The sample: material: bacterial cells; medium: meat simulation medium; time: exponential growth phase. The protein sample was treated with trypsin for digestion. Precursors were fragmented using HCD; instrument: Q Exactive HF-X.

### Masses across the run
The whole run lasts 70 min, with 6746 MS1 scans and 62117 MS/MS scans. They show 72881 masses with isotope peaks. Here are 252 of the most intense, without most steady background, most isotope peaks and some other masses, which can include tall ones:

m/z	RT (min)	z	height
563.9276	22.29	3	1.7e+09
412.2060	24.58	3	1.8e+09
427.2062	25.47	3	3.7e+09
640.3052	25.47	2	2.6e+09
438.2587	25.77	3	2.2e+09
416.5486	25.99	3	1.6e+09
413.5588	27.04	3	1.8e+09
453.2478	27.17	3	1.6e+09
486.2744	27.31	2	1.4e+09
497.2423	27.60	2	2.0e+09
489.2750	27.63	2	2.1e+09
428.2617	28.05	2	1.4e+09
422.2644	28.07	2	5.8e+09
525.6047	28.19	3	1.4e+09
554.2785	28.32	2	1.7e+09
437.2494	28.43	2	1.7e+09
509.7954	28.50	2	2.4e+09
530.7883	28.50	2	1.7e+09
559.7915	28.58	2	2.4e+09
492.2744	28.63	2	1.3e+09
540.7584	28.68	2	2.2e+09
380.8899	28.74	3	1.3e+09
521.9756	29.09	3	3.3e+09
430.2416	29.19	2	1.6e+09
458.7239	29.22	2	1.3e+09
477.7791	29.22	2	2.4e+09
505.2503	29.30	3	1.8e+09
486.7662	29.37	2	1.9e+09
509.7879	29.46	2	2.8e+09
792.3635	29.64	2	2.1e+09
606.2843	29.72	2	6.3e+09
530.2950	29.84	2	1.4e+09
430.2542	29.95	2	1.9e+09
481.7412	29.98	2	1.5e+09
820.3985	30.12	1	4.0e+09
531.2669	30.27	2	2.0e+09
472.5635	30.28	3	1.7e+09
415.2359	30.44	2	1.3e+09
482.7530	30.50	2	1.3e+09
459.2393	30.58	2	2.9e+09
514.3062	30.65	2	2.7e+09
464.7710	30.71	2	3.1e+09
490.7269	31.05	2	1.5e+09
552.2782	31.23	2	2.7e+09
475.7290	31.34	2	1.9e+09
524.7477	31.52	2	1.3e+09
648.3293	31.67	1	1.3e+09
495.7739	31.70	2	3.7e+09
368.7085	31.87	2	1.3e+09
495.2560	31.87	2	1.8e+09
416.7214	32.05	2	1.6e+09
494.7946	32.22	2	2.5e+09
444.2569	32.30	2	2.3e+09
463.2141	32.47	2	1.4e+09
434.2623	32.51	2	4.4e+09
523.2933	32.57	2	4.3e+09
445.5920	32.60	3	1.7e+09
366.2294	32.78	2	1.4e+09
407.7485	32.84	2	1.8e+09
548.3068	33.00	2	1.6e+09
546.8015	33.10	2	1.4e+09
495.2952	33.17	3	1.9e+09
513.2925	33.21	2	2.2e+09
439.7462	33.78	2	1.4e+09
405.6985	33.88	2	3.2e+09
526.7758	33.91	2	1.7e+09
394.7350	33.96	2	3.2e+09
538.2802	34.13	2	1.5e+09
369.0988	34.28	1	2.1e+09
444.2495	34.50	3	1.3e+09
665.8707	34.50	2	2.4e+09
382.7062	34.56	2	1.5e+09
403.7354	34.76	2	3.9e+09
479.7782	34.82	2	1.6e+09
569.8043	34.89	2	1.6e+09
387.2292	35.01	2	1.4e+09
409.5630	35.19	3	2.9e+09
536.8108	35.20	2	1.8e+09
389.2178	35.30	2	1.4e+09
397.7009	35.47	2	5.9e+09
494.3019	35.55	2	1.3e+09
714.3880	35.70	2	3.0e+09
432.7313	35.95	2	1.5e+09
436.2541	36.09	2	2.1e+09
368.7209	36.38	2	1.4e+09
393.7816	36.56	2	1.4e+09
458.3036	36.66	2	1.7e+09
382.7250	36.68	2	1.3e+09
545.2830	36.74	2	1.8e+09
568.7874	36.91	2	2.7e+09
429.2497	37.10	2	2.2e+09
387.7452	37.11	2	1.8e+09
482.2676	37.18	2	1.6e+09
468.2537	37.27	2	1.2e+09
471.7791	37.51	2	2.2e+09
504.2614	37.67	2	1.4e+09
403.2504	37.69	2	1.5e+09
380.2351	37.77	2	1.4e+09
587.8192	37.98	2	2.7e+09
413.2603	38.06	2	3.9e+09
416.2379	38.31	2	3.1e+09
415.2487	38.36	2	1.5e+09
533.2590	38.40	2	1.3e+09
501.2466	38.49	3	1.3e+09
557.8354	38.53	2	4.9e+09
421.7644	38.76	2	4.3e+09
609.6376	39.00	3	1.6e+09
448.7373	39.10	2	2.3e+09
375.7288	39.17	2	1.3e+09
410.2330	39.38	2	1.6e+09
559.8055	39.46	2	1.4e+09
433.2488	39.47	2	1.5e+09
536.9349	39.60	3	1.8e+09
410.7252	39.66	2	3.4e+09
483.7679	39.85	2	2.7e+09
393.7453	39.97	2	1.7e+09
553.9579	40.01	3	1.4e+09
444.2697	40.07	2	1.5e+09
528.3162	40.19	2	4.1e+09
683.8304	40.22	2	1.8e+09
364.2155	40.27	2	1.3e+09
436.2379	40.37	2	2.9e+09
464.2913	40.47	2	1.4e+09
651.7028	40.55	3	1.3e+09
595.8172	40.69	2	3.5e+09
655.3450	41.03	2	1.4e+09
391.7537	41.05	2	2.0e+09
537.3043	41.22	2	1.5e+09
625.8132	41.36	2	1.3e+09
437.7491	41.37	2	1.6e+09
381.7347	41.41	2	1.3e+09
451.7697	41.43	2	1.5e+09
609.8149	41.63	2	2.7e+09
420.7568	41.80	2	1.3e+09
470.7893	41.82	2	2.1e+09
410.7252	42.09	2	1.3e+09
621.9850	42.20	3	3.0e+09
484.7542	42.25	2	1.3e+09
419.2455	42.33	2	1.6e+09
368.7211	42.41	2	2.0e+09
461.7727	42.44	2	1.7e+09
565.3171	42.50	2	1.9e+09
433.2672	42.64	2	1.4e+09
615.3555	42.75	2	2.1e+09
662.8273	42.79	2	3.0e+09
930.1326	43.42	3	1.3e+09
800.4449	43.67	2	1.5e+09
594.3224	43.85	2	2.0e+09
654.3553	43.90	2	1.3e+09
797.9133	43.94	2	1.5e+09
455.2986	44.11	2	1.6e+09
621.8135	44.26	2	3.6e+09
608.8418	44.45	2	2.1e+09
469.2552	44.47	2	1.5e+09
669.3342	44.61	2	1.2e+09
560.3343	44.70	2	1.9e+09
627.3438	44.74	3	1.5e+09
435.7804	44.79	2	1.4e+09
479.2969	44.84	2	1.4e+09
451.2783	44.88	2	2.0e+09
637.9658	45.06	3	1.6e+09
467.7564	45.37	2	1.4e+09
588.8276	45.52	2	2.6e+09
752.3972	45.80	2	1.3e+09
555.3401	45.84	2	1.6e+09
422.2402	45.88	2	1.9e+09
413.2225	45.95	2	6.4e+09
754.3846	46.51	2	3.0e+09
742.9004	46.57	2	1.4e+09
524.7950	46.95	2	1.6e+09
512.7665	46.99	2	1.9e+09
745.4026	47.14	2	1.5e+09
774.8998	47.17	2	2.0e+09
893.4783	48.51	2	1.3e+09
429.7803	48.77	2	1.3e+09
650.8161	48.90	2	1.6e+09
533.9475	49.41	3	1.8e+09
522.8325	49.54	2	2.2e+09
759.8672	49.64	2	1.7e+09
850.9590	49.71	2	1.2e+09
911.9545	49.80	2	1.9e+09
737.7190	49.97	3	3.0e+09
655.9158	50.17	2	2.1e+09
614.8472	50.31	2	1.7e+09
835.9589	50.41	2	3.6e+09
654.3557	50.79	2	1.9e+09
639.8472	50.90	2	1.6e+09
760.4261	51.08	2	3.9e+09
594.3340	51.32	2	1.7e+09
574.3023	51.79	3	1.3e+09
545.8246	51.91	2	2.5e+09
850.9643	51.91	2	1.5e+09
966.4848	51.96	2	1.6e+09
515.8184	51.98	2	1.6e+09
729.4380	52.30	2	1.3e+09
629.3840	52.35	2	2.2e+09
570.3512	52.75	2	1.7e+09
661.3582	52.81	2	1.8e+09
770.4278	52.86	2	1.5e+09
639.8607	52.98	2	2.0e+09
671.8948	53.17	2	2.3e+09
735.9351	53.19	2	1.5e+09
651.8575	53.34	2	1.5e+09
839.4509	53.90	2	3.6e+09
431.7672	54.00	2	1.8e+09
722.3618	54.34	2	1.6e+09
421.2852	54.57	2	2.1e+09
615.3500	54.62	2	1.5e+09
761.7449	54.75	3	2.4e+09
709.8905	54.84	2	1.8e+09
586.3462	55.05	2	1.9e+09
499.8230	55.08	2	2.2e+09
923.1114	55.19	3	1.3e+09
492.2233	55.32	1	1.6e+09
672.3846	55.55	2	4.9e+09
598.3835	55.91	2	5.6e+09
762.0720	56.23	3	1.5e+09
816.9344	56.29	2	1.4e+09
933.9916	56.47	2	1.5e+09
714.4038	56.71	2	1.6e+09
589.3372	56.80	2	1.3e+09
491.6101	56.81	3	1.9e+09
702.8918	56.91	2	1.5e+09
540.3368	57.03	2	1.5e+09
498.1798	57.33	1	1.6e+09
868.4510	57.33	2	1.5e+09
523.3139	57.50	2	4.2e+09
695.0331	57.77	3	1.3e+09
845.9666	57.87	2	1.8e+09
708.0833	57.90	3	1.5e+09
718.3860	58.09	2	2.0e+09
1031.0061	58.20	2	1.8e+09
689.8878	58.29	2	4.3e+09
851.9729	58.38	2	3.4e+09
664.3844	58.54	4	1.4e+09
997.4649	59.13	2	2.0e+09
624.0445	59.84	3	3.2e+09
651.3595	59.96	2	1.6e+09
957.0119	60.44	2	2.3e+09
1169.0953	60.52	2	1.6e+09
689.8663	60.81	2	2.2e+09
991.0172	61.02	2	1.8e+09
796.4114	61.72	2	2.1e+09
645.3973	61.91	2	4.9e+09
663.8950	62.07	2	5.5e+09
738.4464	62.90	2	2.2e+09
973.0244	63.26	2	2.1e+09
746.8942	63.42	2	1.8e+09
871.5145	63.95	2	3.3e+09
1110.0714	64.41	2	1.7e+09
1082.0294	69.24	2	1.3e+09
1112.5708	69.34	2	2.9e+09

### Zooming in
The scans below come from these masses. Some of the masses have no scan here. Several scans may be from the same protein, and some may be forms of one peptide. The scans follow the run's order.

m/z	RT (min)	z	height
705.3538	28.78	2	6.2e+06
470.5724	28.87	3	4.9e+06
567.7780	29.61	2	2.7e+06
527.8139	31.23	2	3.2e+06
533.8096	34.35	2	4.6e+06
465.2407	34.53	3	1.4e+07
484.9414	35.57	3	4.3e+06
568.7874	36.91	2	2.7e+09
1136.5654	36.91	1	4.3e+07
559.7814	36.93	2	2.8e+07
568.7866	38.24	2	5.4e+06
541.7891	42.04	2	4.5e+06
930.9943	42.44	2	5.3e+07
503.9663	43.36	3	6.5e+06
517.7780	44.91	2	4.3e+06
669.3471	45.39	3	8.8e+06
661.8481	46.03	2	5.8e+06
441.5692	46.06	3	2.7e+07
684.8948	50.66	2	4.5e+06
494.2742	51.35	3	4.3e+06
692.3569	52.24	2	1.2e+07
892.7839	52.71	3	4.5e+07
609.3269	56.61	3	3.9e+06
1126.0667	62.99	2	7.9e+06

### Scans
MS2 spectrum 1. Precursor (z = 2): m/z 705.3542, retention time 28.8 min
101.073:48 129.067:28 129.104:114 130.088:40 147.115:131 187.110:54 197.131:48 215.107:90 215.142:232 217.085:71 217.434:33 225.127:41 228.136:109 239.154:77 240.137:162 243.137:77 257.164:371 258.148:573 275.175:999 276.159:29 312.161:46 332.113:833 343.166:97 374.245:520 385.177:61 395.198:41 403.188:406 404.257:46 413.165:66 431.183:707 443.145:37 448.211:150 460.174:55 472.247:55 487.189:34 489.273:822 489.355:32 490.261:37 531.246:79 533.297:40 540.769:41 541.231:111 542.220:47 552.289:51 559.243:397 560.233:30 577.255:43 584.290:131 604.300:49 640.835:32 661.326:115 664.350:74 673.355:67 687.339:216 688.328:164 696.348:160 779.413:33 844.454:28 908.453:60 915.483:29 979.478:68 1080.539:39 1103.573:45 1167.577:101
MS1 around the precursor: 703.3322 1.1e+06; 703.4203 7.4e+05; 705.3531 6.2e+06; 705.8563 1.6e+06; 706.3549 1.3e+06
Peak labels: y1 +K 147.115 | y2 +E 276.159 | y3 +K 404.257 | y4 +E 533.297 | y6 +M[Oxidation]V 779.413 | y7 +E 908.453 | y8 +A 979.478 | y9 +T 1080.539 | y9++ 540.769 | y10 +S 1167.577 | y10++ 584.290 | y11++ +L 640.835 | b2 +EL 243.137 | y1-H2O 129.104 | y1-NH3 130.088 | y2-H2O 258.148 | y7-CH4SO 844.454 | y10-CH4SO 1103.573 | y10-CH4SO++ 552.289 | b2-H2O 225.127 | b3-H2O 312.161 | a2 215.142 | parent-CH4SO++ 673.355 | parent-H2O++ 696.348
Call: ELSTAEM[Oxidation]VEKEK
Probability: 99%
Close rivals: none
Source protein: Large ribosomal subunit protein uL29 (rpmC, A0A2R7ZTN3)

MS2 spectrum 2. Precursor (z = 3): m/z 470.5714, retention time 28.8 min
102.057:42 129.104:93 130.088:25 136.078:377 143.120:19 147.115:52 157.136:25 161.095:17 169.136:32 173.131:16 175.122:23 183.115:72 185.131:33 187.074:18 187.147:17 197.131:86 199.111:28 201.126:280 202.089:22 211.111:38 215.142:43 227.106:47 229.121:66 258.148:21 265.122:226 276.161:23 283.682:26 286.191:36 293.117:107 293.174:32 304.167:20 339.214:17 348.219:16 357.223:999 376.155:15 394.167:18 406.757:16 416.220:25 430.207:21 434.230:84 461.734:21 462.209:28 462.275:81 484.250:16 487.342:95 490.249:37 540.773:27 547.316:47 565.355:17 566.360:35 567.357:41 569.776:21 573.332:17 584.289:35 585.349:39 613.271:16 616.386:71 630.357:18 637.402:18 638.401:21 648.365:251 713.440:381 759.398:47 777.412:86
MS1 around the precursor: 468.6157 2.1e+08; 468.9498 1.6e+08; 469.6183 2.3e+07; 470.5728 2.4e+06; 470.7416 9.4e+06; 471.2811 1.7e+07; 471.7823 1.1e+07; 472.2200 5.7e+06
The same neutral mass as scan 1, in a different charge state and at about the same time. The peaks in common include scan 1's y1, y2, y9++ and y10++.
Peak labels: y1 +K 147.115 | y2 +E 276.161 | y8++ 490.249 | y9++ +T 540.773 | y10++ +S 584.289 | y1-H2O 129.104 | y1-NH3 130.088 | y2-H2O 258.148 | b5-H2O 484.250 | a1 102.057 | a2 215.142
Call: ELSTAEM[Oxidation]VEKEK
Probability: 90%
Close rivals: none
Source protein: Large ribosomal subunit protein uL29 (rpmC, A0A2R7ZTN3)
Apparently also in the isolation window: YETIGTEK [z=2] - b2 293.117 | b3 394.167 | y4 434.230 | y5 547.316 | y6 648.365 | y7 777.412

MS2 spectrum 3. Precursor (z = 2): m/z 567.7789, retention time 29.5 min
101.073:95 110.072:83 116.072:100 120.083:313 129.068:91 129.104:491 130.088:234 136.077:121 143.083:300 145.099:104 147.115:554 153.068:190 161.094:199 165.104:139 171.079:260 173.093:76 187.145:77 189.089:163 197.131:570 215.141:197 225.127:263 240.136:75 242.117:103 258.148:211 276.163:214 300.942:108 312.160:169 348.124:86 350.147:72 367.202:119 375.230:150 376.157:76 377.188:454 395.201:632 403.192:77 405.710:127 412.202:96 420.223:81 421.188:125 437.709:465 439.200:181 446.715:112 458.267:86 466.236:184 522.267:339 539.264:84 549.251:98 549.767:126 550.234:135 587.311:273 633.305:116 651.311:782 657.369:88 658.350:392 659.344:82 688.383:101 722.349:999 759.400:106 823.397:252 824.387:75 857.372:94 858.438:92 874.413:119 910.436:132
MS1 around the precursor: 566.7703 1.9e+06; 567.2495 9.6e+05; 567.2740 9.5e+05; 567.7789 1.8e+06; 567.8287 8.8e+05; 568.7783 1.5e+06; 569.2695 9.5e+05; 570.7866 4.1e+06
Peak labels: y1 +K 147.115 | y3 +VE 375.230 | y4 +M[Oxidation] 522.267 | y5 +E 651.311 | y6 +A 722.349 | y7 +T 823.397 | y7++ 412.202 | y8 +S 910.436 | b2 +[Glu->pyro-Glu]-EL 225.127 | b3 +S 312.160 | y1-H2O 129.104 | y1-NH3 130.088 | y2-H2O 258.148 | y4-CH4SO 458.267 | y5-CH4SO 587.311 | y5-H2O 633.305 | y6-CH4SO 658.350 | y7-CH4SO 759.400 | y8-H2O++ 446.715 | b4-H2O 395.201 | b5-H2O 466.236 | a2 197.131 | int(AEM[Oxidation]) 348.124 | int(EM[Oxidation]V) 376.157
Call: [Glu->pyro-Glu]-ELSTAEM[Oxidation]VEK
Probability: 75%
Close rivals: none
Source protein: Large ribosomal subunit protein uL29 (rpmC, A0A2R7ZTN3), if the peptide is right

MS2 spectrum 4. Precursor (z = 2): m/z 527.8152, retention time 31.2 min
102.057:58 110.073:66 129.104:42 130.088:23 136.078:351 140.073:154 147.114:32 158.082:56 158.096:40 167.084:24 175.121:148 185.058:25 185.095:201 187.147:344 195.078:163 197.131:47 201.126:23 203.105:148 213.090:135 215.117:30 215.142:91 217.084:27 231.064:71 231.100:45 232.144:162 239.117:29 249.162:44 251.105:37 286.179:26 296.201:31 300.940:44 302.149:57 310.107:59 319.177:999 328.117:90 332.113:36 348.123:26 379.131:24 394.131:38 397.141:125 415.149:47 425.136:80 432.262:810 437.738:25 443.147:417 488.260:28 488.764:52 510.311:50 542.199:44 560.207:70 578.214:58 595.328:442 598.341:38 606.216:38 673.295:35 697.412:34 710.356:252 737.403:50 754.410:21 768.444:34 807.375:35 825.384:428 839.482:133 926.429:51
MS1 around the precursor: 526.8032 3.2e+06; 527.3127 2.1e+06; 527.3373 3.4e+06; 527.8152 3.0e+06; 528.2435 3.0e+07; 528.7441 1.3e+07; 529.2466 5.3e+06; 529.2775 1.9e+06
Peak labels: y1 +K 147.114 | y5 598.341 | y6 +V 697.412 | y7 +A 768.444 | y8 +A 839.482 | b2 +TI 215.142 | b3 +A 286.179 | y1-H2O 129.104 | y1-NH3 130.088 | b2-H2O 197.131 | a2 187.147 | H immonium 110.073
Call: TIAAVSNHLK at M+1
Probability: 70%
Close rivals: none
Source protein: DUF871 domain-containing protein (CKN69_05725, A0A7Z8G5I9), if the peptide is right

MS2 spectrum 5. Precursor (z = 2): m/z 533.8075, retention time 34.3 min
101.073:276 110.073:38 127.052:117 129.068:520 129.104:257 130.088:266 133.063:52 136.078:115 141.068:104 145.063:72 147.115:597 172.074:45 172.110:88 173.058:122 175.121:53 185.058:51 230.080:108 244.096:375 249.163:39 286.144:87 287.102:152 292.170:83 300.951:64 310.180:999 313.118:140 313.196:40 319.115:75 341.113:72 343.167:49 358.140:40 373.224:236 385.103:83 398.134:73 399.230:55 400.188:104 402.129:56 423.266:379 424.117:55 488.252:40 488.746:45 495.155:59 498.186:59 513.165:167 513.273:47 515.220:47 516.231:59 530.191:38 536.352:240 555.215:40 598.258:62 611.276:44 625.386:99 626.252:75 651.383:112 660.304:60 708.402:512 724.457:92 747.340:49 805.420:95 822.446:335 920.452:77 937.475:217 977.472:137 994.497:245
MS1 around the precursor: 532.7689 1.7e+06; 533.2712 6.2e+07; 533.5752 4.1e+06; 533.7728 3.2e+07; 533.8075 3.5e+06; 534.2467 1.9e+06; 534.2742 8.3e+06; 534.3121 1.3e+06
Peak labels: y1 +R 175.121 | y5 625.386 | y5++ 313.196 | y6 +V 724.457 | b2 +DQ 244.096 | b3 +V 343.167 | Q immonium 101.073 | H immonium 110.073
Call: DQVVHIVTR
Probability: 25%
Close rivals: none
Source protein: Pseudouridine synthase (CKN69_08115, A0A2R8A017), if the peptide is right
Apparently also in the isolation window: AGDNGDIIYK [z=2] - b2 129.068 | y1 147.115 | y2 310.180 | b4 358.140 | y3 423.266 | b6 530.191 | y4 536.352 | y5 651.383 | y6 708.402 | y7 822.446 | y8 937.475 | y9 994.497

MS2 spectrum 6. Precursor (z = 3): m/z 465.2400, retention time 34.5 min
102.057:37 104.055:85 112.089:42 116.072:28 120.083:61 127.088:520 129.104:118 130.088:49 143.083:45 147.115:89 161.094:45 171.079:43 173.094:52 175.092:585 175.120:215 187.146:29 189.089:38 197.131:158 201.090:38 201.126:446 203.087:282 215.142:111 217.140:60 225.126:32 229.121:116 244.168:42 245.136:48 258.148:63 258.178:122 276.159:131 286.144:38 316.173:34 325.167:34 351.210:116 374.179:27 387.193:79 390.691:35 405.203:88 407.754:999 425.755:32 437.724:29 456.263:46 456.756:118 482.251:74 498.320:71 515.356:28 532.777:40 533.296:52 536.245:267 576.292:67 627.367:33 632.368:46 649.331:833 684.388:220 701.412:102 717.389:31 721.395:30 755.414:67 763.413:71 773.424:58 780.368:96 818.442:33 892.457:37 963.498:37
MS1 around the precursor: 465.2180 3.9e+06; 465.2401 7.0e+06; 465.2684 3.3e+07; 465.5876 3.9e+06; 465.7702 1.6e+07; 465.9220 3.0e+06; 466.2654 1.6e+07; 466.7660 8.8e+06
Against scan 2, this peptide measures about 15.99 Da lighter. Recurring here: scan 2's y1 and y2. Moved by the same mass, divided by the ion's charge: that scan's y8++ to 482.251, y9++ to 532.777, y10++ to 576.292.
Peak labels: y1 +K 147.115 | y2 +E 276.159 | y4 +EK 533.296 | y5 +V 632.368 | y6 +M 763.413 | y7 +E 892.457 | y8 +A 963.498 | y8++ 482.251 | y9++ +T 532.777 | y10++ +S 576.292 | y1-H2O 129.104 | y1-NH3 130.088 | y2-H2O 258.148 | y7-H2O++ 437.724 | b2-H2O 225.126 | a1 102.057 | a2 215.142 | M immonium 104.055
Call: ELSTAEMVEKEK
Probability: 80%
Close rivals: ELSTAEMVKEEK, probability 5%
Source protein: Large ribosomal subunit protein uL29 (rpmC, A0A2R7ZTN3), if the peptide is right

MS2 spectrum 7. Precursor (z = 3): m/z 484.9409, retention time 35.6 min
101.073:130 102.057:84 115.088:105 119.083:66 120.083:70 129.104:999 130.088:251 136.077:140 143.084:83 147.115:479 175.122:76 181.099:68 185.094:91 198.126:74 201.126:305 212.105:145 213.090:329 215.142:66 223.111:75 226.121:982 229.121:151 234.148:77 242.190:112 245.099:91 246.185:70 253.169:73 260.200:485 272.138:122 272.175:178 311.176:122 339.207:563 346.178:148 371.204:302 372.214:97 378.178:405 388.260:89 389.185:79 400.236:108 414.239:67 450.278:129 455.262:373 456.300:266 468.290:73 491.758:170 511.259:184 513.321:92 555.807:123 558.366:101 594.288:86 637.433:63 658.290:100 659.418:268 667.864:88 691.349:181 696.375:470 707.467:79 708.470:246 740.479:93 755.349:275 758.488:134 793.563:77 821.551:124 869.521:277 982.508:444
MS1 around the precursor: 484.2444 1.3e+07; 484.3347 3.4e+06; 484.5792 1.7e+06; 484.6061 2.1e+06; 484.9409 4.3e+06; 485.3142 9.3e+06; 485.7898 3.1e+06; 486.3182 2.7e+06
Peak labels: y1 +R 175.122 | y2 +P 272.175 | y3 +Q 400.236 | y4 +L 513.321 | y8 982.508 | y8++ 491.758 | y9++ +K 555.807 | b2 +VE 229.121 | y11-H2O++ 667.864 | a2 201.126 | Q immonium 101.073 | E immonium 102.057
Call: VEIKPEENLQPR at M+1
Probability: 90%
Close rivals: none
Source protein: DUF871 domain-containing protein (CKN69_05725, A0A7Z8G5I9)

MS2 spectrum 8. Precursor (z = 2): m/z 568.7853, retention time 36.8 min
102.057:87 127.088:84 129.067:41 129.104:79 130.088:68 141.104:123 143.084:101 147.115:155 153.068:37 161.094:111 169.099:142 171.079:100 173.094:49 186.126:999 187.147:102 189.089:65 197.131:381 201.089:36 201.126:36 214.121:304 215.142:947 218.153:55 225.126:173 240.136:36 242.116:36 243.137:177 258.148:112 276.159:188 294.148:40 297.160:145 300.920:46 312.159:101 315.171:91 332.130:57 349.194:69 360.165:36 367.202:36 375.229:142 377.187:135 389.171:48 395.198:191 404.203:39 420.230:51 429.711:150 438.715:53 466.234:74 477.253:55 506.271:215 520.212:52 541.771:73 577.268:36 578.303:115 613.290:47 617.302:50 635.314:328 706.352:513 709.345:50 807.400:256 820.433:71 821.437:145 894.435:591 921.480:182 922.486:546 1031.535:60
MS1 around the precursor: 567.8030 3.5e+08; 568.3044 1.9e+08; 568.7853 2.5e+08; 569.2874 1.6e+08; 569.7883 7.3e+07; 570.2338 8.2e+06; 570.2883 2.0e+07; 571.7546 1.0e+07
Against scan 2, this peptide measures about 273.14 Da lighter. Shared peaks include scan 2's y1 and y2. Shifted by that mass, divided by the ion's charge: that scan's y9++ to 404.203 (y7++ here).
Peak labels: y1 +K 147.115 | y2 +E 276.159 | y3 +V 375.229 | y4 +M 506.271 | y5 +E 635.314 | y6 +A 706.352 | y7 +T 807.400 | y7++ 404.203 | y8 +S 894.435 | b2 +EL 243.137 | y1-H2O 129.104 | y1-NH3 130.088 | y2-H2O 258.148 | y5-H2O 617.302 | y7-H2O++ 395.198 | y8-H2O++ 438.715 | b2-H2O 225.126 | b3-H2O 312.159 | b6-H2O 613.290 | a1 102.057 | a2 215.142 | int(ST-CO) 161.094 | int(ST-H2O) 171.079 | int(TA) 173.094 | int(ST) 189.089 | int(AE) 201.089 | int(LS) 201.126 | int(AEM) 332.130 | int(EMV) 360.165 | int(STAE) 389.171
Call: ELSTAEMVEK
Probability: 99%
Close rivals: none
Source protein: Large ribosomal subunit protein uL29 (rpmC, A0A2R7ZTN3)
Apparently also in the isolation window: NVTIETGAMAK [z=2] - b2 214.121 | y2 218.153 | b3 315.171 | y3 349.194 | y4 420.230 | y5 477.253 | y6 578.303 | y8 820.433 | y9 921.480

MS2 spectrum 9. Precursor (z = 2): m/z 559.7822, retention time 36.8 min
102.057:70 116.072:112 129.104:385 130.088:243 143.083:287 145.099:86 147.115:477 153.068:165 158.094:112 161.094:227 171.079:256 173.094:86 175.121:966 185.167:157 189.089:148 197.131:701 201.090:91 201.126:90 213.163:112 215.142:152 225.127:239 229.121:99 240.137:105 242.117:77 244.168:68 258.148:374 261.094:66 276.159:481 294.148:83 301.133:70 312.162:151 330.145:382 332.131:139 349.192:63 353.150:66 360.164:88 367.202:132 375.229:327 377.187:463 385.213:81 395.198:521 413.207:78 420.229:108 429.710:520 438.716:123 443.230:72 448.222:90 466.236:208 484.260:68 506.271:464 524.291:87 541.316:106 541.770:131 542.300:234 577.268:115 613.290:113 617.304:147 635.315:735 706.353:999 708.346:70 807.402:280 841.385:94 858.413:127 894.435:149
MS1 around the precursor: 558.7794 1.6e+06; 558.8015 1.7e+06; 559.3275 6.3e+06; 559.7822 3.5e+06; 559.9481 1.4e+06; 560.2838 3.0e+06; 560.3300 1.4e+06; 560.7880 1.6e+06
Against scan 8, this peptide measures about 18.01 Da lighter. The peaks in common include that scan's y1, y2, y3, y4, y5, y6, y7 and y8. Shifted by that mass: that scan's b2 to 225.127.
Peak labels: y1 +K 147.115 | y2 +E 276.159 | y3 +V 375.229 | y4 +M 506.271 | y5 +E 635.315 | y6 +A 706.353 | y7 +T 807.402 | y8 +S 894.435 | b2 +[Glu->pyro-Glu]-EL 225.127 | b3 +S 312.162 | b4 +T 413.207 | b6 +AE 613.290 | y1-H2O 129.104 | y1-NH3 130.088 | y2-H2O 258.148 | y5-H2O 617.304 | y8-H2O++ 438.716 | b3-H2O 294.148 | b4-H2O 395.198 | b5-H2O 466.236 | a2 197.131 | a4 385.213 | int(TA-CO) 145.099 | int(ST-CO) 161.094 | int(ST-H2O) 171.079 | int(TA) 173.094 | int(ST) 189.089 | int(AE) 201.090 | int(LS) 201.126 | int(VE) 229.121 | int(EM) 261.094 | int(AEM) 332.131 | int(EMV) 360.164 | E immonium 102.057
Call: [Glu->pyro-Glu]-ELSTAEMVEK
Probability: 75%
Close rivals: none
Source protein: Large ribosomal subunit protein uL29 (rpmC, A0A2R7ZTN3), if the peptide is right

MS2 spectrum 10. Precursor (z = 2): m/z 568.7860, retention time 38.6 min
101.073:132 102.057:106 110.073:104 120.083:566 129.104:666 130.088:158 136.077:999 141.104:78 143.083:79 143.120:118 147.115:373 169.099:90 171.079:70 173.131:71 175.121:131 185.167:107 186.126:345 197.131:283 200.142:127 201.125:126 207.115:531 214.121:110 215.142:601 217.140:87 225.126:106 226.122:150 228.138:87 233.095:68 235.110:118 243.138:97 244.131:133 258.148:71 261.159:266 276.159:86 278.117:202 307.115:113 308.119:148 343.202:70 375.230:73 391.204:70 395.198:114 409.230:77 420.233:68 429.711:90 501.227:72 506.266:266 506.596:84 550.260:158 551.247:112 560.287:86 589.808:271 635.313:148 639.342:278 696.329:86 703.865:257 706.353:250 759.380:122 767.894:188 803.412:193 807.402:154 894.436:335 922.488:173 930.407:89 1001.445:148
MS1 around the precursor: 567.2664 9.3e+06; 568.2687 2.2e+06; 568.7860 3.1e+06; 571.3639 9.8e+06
The same precursor as scan 8, but 2 min later. Recurring here: scan 8's y1, y2, y3, y4, y5, y6, y7 and y8.
Peak labels: y1 +K 147.115 | y2 +E 276.159 | y3 +V 375.230 | y4 +M 506.266 | y5 +E 635.313 | y6 +A 706.353 | y7 +T 807.402 | y8 +S 894.436 | b2 +EL 243.138 | y1-H2O 129.104 | y1-NH3 130.088 | y2-H2O 258.148 | y7-H2O++ 395.198 | b2-H2O 225.126 | a1 102.057 | a2 215.142
Call: ELSTAEMVEK
Probability: 99%
Close rivals: none
Source protein: Large ribosomal subunit protein uL29 (rpmC, A0A2R7ZTN3)

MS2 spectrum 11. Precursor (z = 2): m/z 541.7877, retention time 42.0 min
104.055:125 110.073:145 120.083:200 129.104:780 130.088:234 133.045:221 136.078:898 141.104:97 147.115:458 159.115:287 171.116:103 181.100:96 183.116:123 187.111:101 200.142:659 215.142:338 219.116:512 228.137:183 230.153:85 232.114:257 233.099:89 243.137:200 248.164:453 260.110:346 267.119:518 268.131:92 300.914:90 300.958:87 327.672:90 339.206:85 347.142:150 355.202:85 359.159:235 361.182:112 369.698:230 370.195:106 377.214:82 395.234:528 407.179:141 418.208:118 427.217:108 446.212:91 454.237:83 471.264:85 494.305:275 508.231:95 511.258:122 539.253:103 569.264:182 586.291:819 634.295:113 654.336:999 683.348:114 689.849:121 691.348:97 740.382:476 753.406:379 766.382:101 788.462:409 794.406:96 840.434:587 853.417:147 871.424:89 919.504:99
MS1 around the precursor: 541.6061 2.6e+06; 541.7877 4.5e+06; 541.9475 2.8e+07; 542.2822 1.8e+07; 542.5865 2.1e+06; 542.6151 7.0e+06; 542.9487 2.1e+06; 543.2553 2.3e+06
Peak labels: y1 +K 147.115 | y2 +T 248.164 | y7 788.462 | y8 +M 919.504 | y1-NH3 130.088 | y2-H2O 230.153 | a2 267.119 | M immonium 104.055 | Y immonium 136.078
Call: YMGEIQITK
Probability: 98%
Close rivals: none
Source protein: DUF871 domain-containing protein (CKN69_05725, A0A7Z8G5I9)

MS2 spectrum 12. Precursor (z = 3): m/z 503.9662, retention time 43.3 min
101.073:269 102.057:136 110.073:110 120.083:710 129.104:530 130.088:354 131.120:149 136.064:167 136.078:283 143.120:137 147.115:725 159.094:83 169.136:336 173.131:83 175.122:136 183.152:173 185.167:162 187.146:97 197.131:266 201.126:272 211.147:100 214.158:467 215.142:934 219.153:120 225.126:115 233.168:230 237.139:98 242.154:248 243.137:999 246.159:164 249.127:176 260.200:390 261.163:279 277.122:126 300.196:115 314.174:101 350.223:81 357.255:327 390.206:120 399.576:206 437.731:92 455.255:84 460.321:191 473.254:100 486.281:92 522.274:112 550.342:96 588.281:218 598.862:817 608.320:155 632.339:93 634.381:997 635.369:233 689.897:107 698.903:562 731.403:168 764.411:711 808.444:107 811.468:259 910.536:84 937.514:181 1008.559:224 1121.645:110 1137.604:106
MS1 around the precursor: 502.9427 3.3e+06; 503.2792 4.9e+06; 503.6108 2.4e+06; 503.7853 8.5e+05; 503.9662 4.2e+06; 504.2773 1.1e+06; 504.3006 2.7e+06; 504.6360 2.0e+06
Peak labels: y1 +K 147.115 | y2 +I 260.200 | y3++ +I 187.146 | y4 +S 460.321 | y11++ 598.862 | y11+++ 399.576 | y12++ +A 634.381 | y13++ +E 698.903 | b2 +IE 243.137 | b3 +A 314.174 | b11 1137.604 | y1-H2O 129.104 | y1-NH3 130.088 | y13-H2O++ 689.897 | b2-H2O 225.126 | a2 215.142 | E immonium 102.057
Call: IEAPIGRPTDSIIK
Probability: 99%
Close rivals: none
Source protein: Pseudouridine synthase (CKN69_08115, A0A2R8A017)

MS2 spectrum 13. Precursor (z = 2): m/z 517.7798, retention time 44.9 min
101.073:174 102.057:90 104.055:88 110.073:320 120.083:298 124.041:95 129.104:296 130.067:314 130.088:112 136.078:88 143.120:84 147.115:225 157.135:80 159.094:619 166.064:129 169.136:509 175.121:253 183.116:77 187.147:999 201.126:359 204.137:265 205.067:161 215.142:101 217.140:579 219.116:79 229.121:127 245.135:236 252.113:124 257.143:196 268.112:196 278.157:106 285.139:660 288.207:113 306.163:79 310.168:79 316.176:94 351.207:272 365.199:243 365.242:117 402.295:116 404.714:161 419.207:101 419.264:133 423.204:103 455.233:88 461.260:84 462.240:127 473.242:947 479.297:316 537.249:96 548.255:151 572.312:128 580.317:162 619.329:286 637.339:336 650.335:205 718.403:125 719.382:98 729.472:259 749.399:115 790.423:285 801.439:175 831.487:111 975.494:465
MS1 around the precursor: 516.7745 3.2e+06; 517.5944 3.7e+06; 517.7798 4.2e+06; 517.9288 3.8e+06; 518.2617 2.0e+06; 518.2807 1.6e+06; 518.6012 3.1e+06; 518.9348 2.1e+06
Peak labels: y1 +K 147.115 | y2 +G 204.137 | y5 +PGD 473.242 | y6 +V 572.312 | y7 +F 719.382 | y8 +A 790.423 | b2 +IM 245.135 | b3 +A 316.176 | y1-H2O 129.104 | y1-NH3 130.088 | y5-H2O 455.233 | a2 217.140 | M immonium 104.055 | F immonium 120.083
Call: IMAFVPGDGK
Probability: 99%
Close rivals: none
Source protein: DUF871 domain-containing protein (CKN69_05725, A0A7Z8G5I9)

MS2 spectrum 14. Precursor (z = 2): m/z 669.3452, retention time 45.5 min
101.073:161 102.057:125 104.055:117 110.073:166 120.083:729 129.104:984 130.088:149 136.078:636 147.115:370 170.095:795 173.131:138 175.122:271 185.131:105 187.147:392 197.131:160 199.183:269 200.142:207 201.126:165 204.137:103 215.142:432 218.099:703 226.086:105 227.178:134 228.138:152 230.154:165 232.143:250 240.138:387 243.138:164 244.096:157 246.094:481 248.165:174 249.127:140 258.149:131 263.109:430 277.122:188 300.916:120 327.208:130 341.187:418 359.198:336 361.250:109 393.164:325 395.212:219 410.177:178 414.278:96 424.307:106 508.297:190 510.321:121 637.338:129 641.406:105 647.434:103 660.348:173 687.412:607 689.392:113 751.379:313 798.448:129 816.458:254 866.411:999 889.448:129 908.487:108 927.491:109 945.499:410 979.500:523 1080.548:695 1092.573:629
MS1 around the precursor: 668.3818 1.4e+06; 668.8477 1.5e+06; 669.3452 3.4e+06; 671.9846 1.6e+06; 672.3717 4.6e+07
Peak labels: y1 +R 175.122 | y2 +G 232.143 | y3 +Y 395.212 | y4 +L 508.297 | y5 +E 637.338 | y6 +N 751.379 | y7 +D 866.411 | y8 +I 979.500 | y9 +T 1080.548 | b3 +GSI 258.149 | b4 +T 359.198 | b3-H2O 240.138 | b4-H2O 341.187 | a3 230.154 | parent-H2O++ 660.348 | E immonium 102.057 | Y immonium 136.078
Call: GSITIDNELYGR
Probability: 99%
Close rivals: none
Source protein: DUF871 domain-containing protein (CKN69_05725, A0A7Z8G5I9)
Apparently also in the isolation window: NMFEEPTQTLK [z=2] - y1 147.115 | b2 246.094 | y3 361.250 | b3 393.164 | y6 687.412 | y7 816.458 | y8 945.499 | y9 1092.573

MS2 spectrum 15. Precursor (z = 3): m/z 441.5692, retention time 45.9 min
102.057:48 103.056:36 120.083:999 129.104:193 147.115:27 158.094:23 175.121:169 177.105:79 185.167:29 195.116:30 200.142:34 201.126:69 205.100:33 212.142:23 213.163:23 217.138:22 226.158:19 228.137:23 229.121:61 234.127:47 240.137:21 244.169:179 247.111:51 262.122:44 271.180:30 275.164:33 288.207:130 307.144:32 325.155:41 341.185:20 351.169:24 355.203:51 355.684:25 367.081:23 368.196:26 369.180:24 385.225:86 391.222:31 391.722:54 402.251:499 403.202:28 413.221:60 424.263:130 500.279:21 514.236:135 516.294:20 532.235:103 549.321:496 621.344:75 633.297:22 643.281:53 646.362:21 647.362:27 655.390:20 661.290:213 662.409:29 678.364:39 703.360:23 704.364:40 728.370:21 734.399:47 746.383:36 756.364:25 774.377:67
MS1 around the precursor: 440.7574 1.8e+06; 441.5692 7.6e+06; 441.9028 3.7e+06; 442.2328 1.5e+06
Peak labels: y1 +R 175.121 | y2 +L 288.207 | y3 +N 402.251 | y4 +F 549.321 | y4++ 275.164 | y5 +L 662.409 | b3 +[Glu->pyro-Glu]-EYK 403.202 | b5 +EE 661.290 | b6 +L 774.377 | y1-NH3 158.094 | y2-NH3 271.180 | y3-NH3 385.225 | b4-H2O 514.236 | b5-H2O 643.281 | b6-H2O 756.364 | a2 247.111 | a5 633.297 | a6 746.383 | int(NL-CO) 200.142 | int(NL) 228.137 | int(FN-CO) 234.127 | int(FN) 262.122 | int(KEEL) 500.279 | E immonium 102.057 | F immonium 120.083
Call: [Glu->pyro-Glu]-EYKEELFNLR
Probability: 70%
Close rivals: none
Source protein: Large ribosomal subunit protein uL29 (rpmC, A0A2R7ZTN3), if the peptide is right

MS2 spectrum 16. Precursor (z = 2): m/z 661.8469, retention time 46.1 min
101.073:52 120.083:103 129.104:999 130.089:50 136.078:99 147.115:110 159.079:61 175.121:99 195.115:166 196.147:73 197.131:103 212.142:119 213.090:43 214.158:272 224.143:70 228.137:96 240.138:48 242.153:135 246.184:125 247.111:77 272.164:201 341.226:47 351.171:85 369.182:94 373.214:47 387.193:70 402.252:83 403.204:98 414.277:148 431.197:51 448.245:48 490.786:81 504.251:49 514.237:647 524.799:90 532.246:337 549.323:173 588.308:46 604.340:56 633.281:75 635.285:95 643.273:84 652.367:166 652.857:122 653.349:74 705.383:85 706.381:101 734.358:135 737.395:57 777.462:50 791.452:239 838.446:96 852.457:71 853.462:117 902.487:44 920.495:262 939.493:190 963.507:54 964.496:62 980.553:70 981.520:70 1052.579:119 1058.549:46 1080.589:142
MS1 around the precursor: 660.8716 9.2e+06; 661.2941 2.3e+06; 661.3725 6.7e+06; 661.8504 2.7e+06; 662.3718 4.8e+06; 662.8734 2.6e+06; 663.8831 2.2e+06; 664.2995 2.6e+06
Peak labels: y1 +R 175.121 | y3 +NL 402.252 | y4 +F 549.323 | y6 +EL 791.452 | y7 +E 920.495 | y8++ +K 524.799 | b3 +[Glu->pyro-Glu]-EYK 403.204 | b4 +E 532.246 | y7-H2O 902.487 | b4-H2O 514.237 | a2 247.111 | a4 504.251 | int(KEE-H2O) 369.182 | int(KEE) 387.193 | F immonium 120.083 | Y immonium 136.078
Call: [Glu->pyro-Glu]-EYKEELFNLR
Probability: 75%
Close rivals: none
Source protein: Large ribosomal subunit protein uL29 (rpmC, A0A2R7ZTN3), if the peptide is right

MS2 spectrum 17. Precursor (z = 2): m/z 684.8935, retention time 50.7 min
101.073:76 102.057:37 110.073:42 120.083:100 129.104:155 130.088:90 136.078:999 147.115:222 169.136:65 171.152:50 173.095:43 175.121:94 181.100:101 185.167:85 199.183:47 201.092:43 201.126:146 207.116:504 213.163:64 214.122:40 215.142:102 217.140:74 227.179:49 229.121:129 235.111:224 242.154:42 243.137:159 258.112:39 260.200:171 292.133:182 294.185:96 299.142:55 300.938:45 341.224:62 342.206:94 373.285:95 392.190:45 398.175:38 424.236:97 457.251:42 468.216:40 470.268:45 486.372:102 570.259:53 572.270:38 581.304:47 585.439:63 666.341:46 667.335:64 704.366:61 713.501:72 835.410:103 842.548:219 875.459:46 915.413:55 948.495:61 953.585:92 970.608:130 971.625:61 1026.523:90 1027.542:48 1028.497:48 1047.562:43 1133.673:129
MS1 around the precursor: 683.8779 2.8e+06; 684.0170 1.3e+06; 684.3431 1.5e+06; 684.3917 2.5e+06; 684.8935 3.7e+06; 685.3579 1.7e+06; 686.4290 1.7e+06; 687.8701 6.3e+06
Peak labels: y1 +K 147.115 | y2 +L 260.200 | y3 +I 373.285 | y4 +L 486.372 | y5 +V 585.439 | y6 +Q 713.501 | y7 +E 842.548 | y8 +Q 970.608 | y9 +Y 1133.673 | b2 +AY 235.111 | b3 +Y 398.175 | y1-H2O 129.104 | y1-NH3 130.088 | y8-NH3 953.585 | a2 207.116 | int(VL-CO) 185.167 | int(LI-CO) 199.183 | int(VL) 213.163 | int(LI) 227.179 | int(QE) 258.112 | int(YQ) 292.133 | int(QVL) 341.224 | int(EQVL) 470.268 | Q immonium 101.073 | E immonium 102.057 | Y immonium 136.078
Call: AYYQEQVLILK at M+1
Probability: 99%
Close rivals: none
Source protein: DUF871 domain-containing protein (CKN69_05725, A0A7Z8G5I9)

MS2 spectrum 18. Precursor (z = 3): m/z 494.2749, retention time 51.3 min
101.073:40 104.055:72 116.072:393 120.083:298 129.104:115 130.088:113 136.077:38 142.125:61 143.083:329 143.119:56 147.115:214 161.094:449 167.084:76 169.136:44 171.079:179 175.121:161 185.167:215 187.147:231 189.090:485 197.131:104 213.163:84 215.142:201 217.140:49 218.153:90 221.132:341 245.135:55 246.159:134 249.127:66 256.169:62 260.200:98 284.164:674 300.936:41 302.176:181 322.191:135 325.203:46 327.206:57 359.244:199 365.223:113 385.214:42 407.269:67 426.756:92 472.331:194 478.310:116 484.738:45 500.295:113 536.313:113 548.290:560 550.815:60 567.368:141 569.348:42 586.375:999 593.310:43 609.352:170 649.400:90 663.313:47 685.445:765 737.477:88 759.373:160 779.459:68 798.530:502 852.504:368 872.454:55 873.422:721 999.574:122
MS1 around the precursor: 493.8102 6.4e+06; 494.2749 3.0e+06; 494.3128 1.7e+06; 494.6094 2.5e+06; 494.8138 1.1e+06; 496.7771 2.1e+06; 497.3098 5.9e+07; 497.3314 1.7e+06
Peak labels: y1 +K 147.115 | y2 +A 218.153 | y3 +F 365.223 | y4 +L 478.310 | y5 +M 609.352 | y7 +GL 779.459 | b7 759.373 | b8 +L 872.454 | y1-H2O 129.104 | y1-NH3 130.088 | M immonium 104.055 | F immonium 120.083
Call: LDRDTTGLMLFAK
Probability: 90%
Close rivals: none
Source protein: Pseudouridine synthase (CKN69_08115, A0A2R8A017)
Apparently also in the isolation window: STLVNLIAR [z=2] - y1 175.121 | b2 189.090 | y2 246.159 | b3 302.176 | y3 359.244 | y4 472.331 | y5 586.375 | y6 685.445 | y7 798.530

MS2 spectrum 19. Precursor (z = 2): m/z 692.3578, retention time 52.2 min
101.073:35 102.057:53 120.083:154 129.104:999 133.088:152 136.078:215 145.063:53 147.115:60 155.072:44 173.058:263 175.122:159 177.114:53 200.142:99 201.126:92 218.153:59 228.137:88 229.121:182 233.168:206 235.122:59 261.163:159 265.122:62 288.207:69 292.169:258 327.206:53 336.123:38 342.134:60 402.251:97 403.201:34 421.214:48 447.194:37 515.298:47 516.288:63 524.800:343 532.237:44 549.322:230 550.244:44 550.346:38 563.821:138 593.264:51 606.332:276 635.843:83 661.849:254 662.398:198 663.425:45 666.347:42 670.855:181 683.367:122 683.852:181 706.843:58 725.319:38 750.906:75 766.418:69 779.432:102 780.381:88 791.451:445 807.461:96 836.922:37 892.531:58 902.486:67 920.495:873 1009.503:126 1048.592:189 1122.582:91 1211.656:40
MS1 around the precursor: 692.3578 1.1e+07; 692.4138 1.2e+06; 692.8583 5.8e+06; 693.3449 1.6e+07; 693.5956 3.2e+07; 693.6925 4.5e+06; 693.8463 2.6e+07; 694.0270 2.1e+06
Peak labels: y1 +R 175.122 | y2 +L 288.207 | y3 +N 402.251 | y4 +F 549.322 | y6 +EL 791.451 | y7 +E 920.495 | y8 +K 1048.592 | y8++ 524.800 | y9 +Y 1211.656 | y9++ 606.332 | b1 +[Carbamyl]-E 173.058 | b2 +Y 336.123 | b4 +KE 593.264 | y7-H2O 902.486 | y8-NH3++ 516.288 | b3-NH3 447.194 | a1 145.063 | int(NL-CO) 200.142 | int(NL) 228.137 | int(LF-CO) 233.168 | int(LF) 261.163 | int(YK) 292.169 | int(YKE-H2O) 403.201 | int(YKE) 421.214 | E immonium 102.057 | F immonium 120.083 | Y immonium 136.078
Call: [Carbamyl]-EYKEELFNLR
Probability: 90%
Close rivals: none
Source protein: Large ribosomal subunit protein uL29 (rpmC, A0A2R7ZTN3)

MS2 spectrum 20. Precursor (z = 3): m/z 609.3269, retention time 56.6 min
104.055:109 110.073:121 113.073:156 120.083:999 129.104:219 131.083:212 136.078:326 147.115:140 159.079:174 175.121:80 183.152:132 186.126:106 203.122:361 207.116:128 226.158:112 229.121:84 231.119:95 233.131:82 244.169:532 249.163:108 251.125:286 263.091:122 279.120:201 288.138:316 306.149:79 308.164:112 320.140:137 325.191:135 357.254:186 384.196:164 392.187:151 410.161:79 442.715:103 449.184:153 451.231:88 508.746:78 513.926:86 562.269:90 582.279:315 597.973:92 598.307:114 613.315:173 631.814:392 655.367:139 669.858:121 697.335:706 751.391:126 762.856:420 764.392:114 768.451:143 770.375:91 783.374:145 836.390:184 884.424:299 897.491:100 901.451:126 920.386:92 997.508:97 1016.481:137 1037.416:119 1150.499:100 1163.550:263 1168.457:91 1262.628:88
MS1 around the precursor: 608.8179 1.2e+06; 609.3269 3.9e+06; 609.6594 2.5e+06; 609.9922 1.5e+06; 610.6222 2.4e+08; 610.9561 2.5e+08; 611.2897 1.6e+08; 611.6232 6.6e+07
Peak labels: y1 +R 175.121 | y6 783.374 | y6++ 392.187 | y7 +T 884.424 | y7++ 442.715 | y8 +I 997.508 | y10++ +DL 613.315 | y11++ +L 669.858 | y12++ +Y 751.391 | b3 +NPI 325.191 | b3-NH3 308.164 | H immonium 110.073 | Y immonium 136.078
Call: NPIYLDLITGNHWNR
Probability: 99%
Close rivals: none
Source protein: DUF871 domain-containing protein (CKN69_05725, A0A7Z8G5I9)
Apparently also in the isolation window: GVYSMQFDHYEEVPK [z=3] - y1 147.115 | y2 244.169 | y6 764.392 | y7 901.451 | y8 1016.481 | y9 1163.550

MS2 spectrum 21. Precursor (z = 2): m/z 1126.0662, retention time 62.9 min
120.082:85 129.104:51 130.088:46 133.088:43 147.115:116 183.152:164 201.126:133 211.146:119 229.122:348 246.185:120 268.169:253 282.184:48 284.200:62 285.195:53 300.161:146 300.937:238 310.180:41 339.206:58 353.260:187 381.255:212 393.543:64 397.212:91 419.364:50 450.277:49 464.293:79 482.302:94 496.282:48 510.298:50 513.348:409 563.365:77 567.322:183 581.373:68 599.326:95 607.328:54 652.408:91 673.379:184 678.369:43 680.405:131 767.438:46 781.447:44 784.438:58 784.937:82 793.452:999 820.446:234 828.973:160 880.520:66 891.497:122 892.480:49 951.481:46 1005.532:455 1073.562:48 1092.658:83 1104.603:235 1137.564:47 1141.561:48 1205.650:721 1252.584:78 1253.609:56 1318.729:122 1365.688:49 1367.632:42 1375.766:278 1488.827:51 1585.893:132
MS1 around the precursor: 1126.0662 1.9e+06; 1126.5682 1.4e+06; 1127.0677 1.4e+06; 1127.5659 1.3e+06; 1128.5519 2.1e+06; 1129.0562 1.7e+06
Peak labels: y1 +K 147.115 | y5 607.328 | y6 +A 678.369 | y8 +C[Carbamidomethyl]L 951.481 | y9 +W 1137.564 | y10 +D 1252.584 | y11 +I 1365.688 | y1-H2O 129.104 | y1-NH3 130.088 | b3-H2O 310.180 | F immonium 120.082
Call: VVETDLDLIDWC[Carbamidomethyl]LAGQQFK at M+1
Probability: 90%
Close rivals: none
Source protein: DUF871 domain-containing protein (CKN69_05725, A0A7Z8G5I9)

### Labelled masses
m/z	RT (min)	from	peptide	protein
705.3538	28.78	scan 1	ELSTAEM[Oxidation]VEKEK	rpmC
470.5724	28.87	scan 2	ELSTAEM[Oxidation]VEKEK	rpmC
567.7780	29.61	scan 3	[Glu->pyro-Glu]-ELSTAEM[Oxidation]VEK (uncertain)	rpmC, if the peptide is right
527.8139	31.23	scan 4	TIAAVSNHLK at M+1 (uncertain)	DUF871 domain-containing protein (A0A7Z8G5I9), if the peptide is right
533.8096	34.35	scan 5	DQVVHIVTR (only a guess)	Pseudouridine synthase (A0A2R8A017), if the peptide is right
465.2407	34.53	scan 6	ELSTAEMVEKEK (uncertain)	rpmC, if the peptide is right
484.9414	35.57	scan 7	VEIKPEENLQPR at M+1	DUF871 domain-containing protein (A0A7Z8G5I9)
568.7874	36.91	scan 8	ELSTAEMVEK	rpmC
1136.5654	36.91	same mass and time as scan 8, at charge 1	ELSTAEMVEK	rpmC
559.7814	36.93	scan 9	[Glu->pyro-Glu]-ELSTAEMVEK (uncertain)	rpmC, if the peptide is right
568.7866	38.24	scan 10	ELSTAEMVEK	rpmC
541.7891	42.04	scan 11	YMGEIQITK	DUF871 domain-containing protein (A0A7Z8G5I9)
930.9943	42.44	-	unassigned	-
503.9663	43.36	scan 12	IEAPIGRPTDSIIK	Pseudouridine synthase (A0A2R8A017)
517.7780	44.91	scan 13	IMAFVPGDGK	DUF871 domain-containing protein (A0A7Z8G5I9)
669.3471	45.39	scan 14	GSITIDNELYGR	DUF871 domain-containing protein (A0A7Z8G5I9)
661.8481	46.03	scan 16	[Glu->pyro-Glu]-EYKEELFNLR (uncertain)	rpmC, if the peptide is right
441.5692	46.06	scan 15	[Glu->pyro-Glu]-EYKEELFNLR (uncertain)	rpmC, if the peptide is right
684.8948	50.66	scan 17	AYYQEQVLILK at M+1	DUF871 domain-containing protein (A0A7Z8G5I9)
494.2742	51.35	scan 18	LDRDTTGLMLFAK	Pseudouridine synthase (A0A2R8A017)
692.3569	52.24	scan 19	[Carbamyl]-EYKEELFNLR	rpmC
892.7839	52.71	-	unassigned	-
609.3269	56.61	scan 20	NPIYLDLITGNHWNR	DUF871 domain-containing protein (A0A7Z8G5I9)
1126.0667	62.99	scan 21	VVETDLDLIDWC[Carbamidomethyl]LAGQQFK at M+1	DUF871 domain-containing protein (A0A7Z8G5I9)

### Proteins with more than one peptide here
- Scans 1, 2, 8, 10 and 19: 3 peptides of Large ribosomal subunit protein uL29 (rpmC, A0A2R7ZTN3). These scans cover residues 8-29 of its 64 residues. Scans 3, 6, 9, 15 and 16 may belong here too.
- Scans 7, 11, 13, 14, 17, 20 and 21: 7 peptides of DUF871 domain-containing protein (CKN69_05725, A0A7Z8G5I9). These scans cover residues 171-180, 233-243, 250-264, 283-294, 297-317 and 332-350 of its 355 residues. Scan 4 may belong here too.
- Scans 12 and 18: 2 peptides of Pseudouridine synthase (CKN69_08115, A0A2R8A017). These scans cover residues 133-145 and 181-194 of its 302 residues. Scan 5 may belong here too.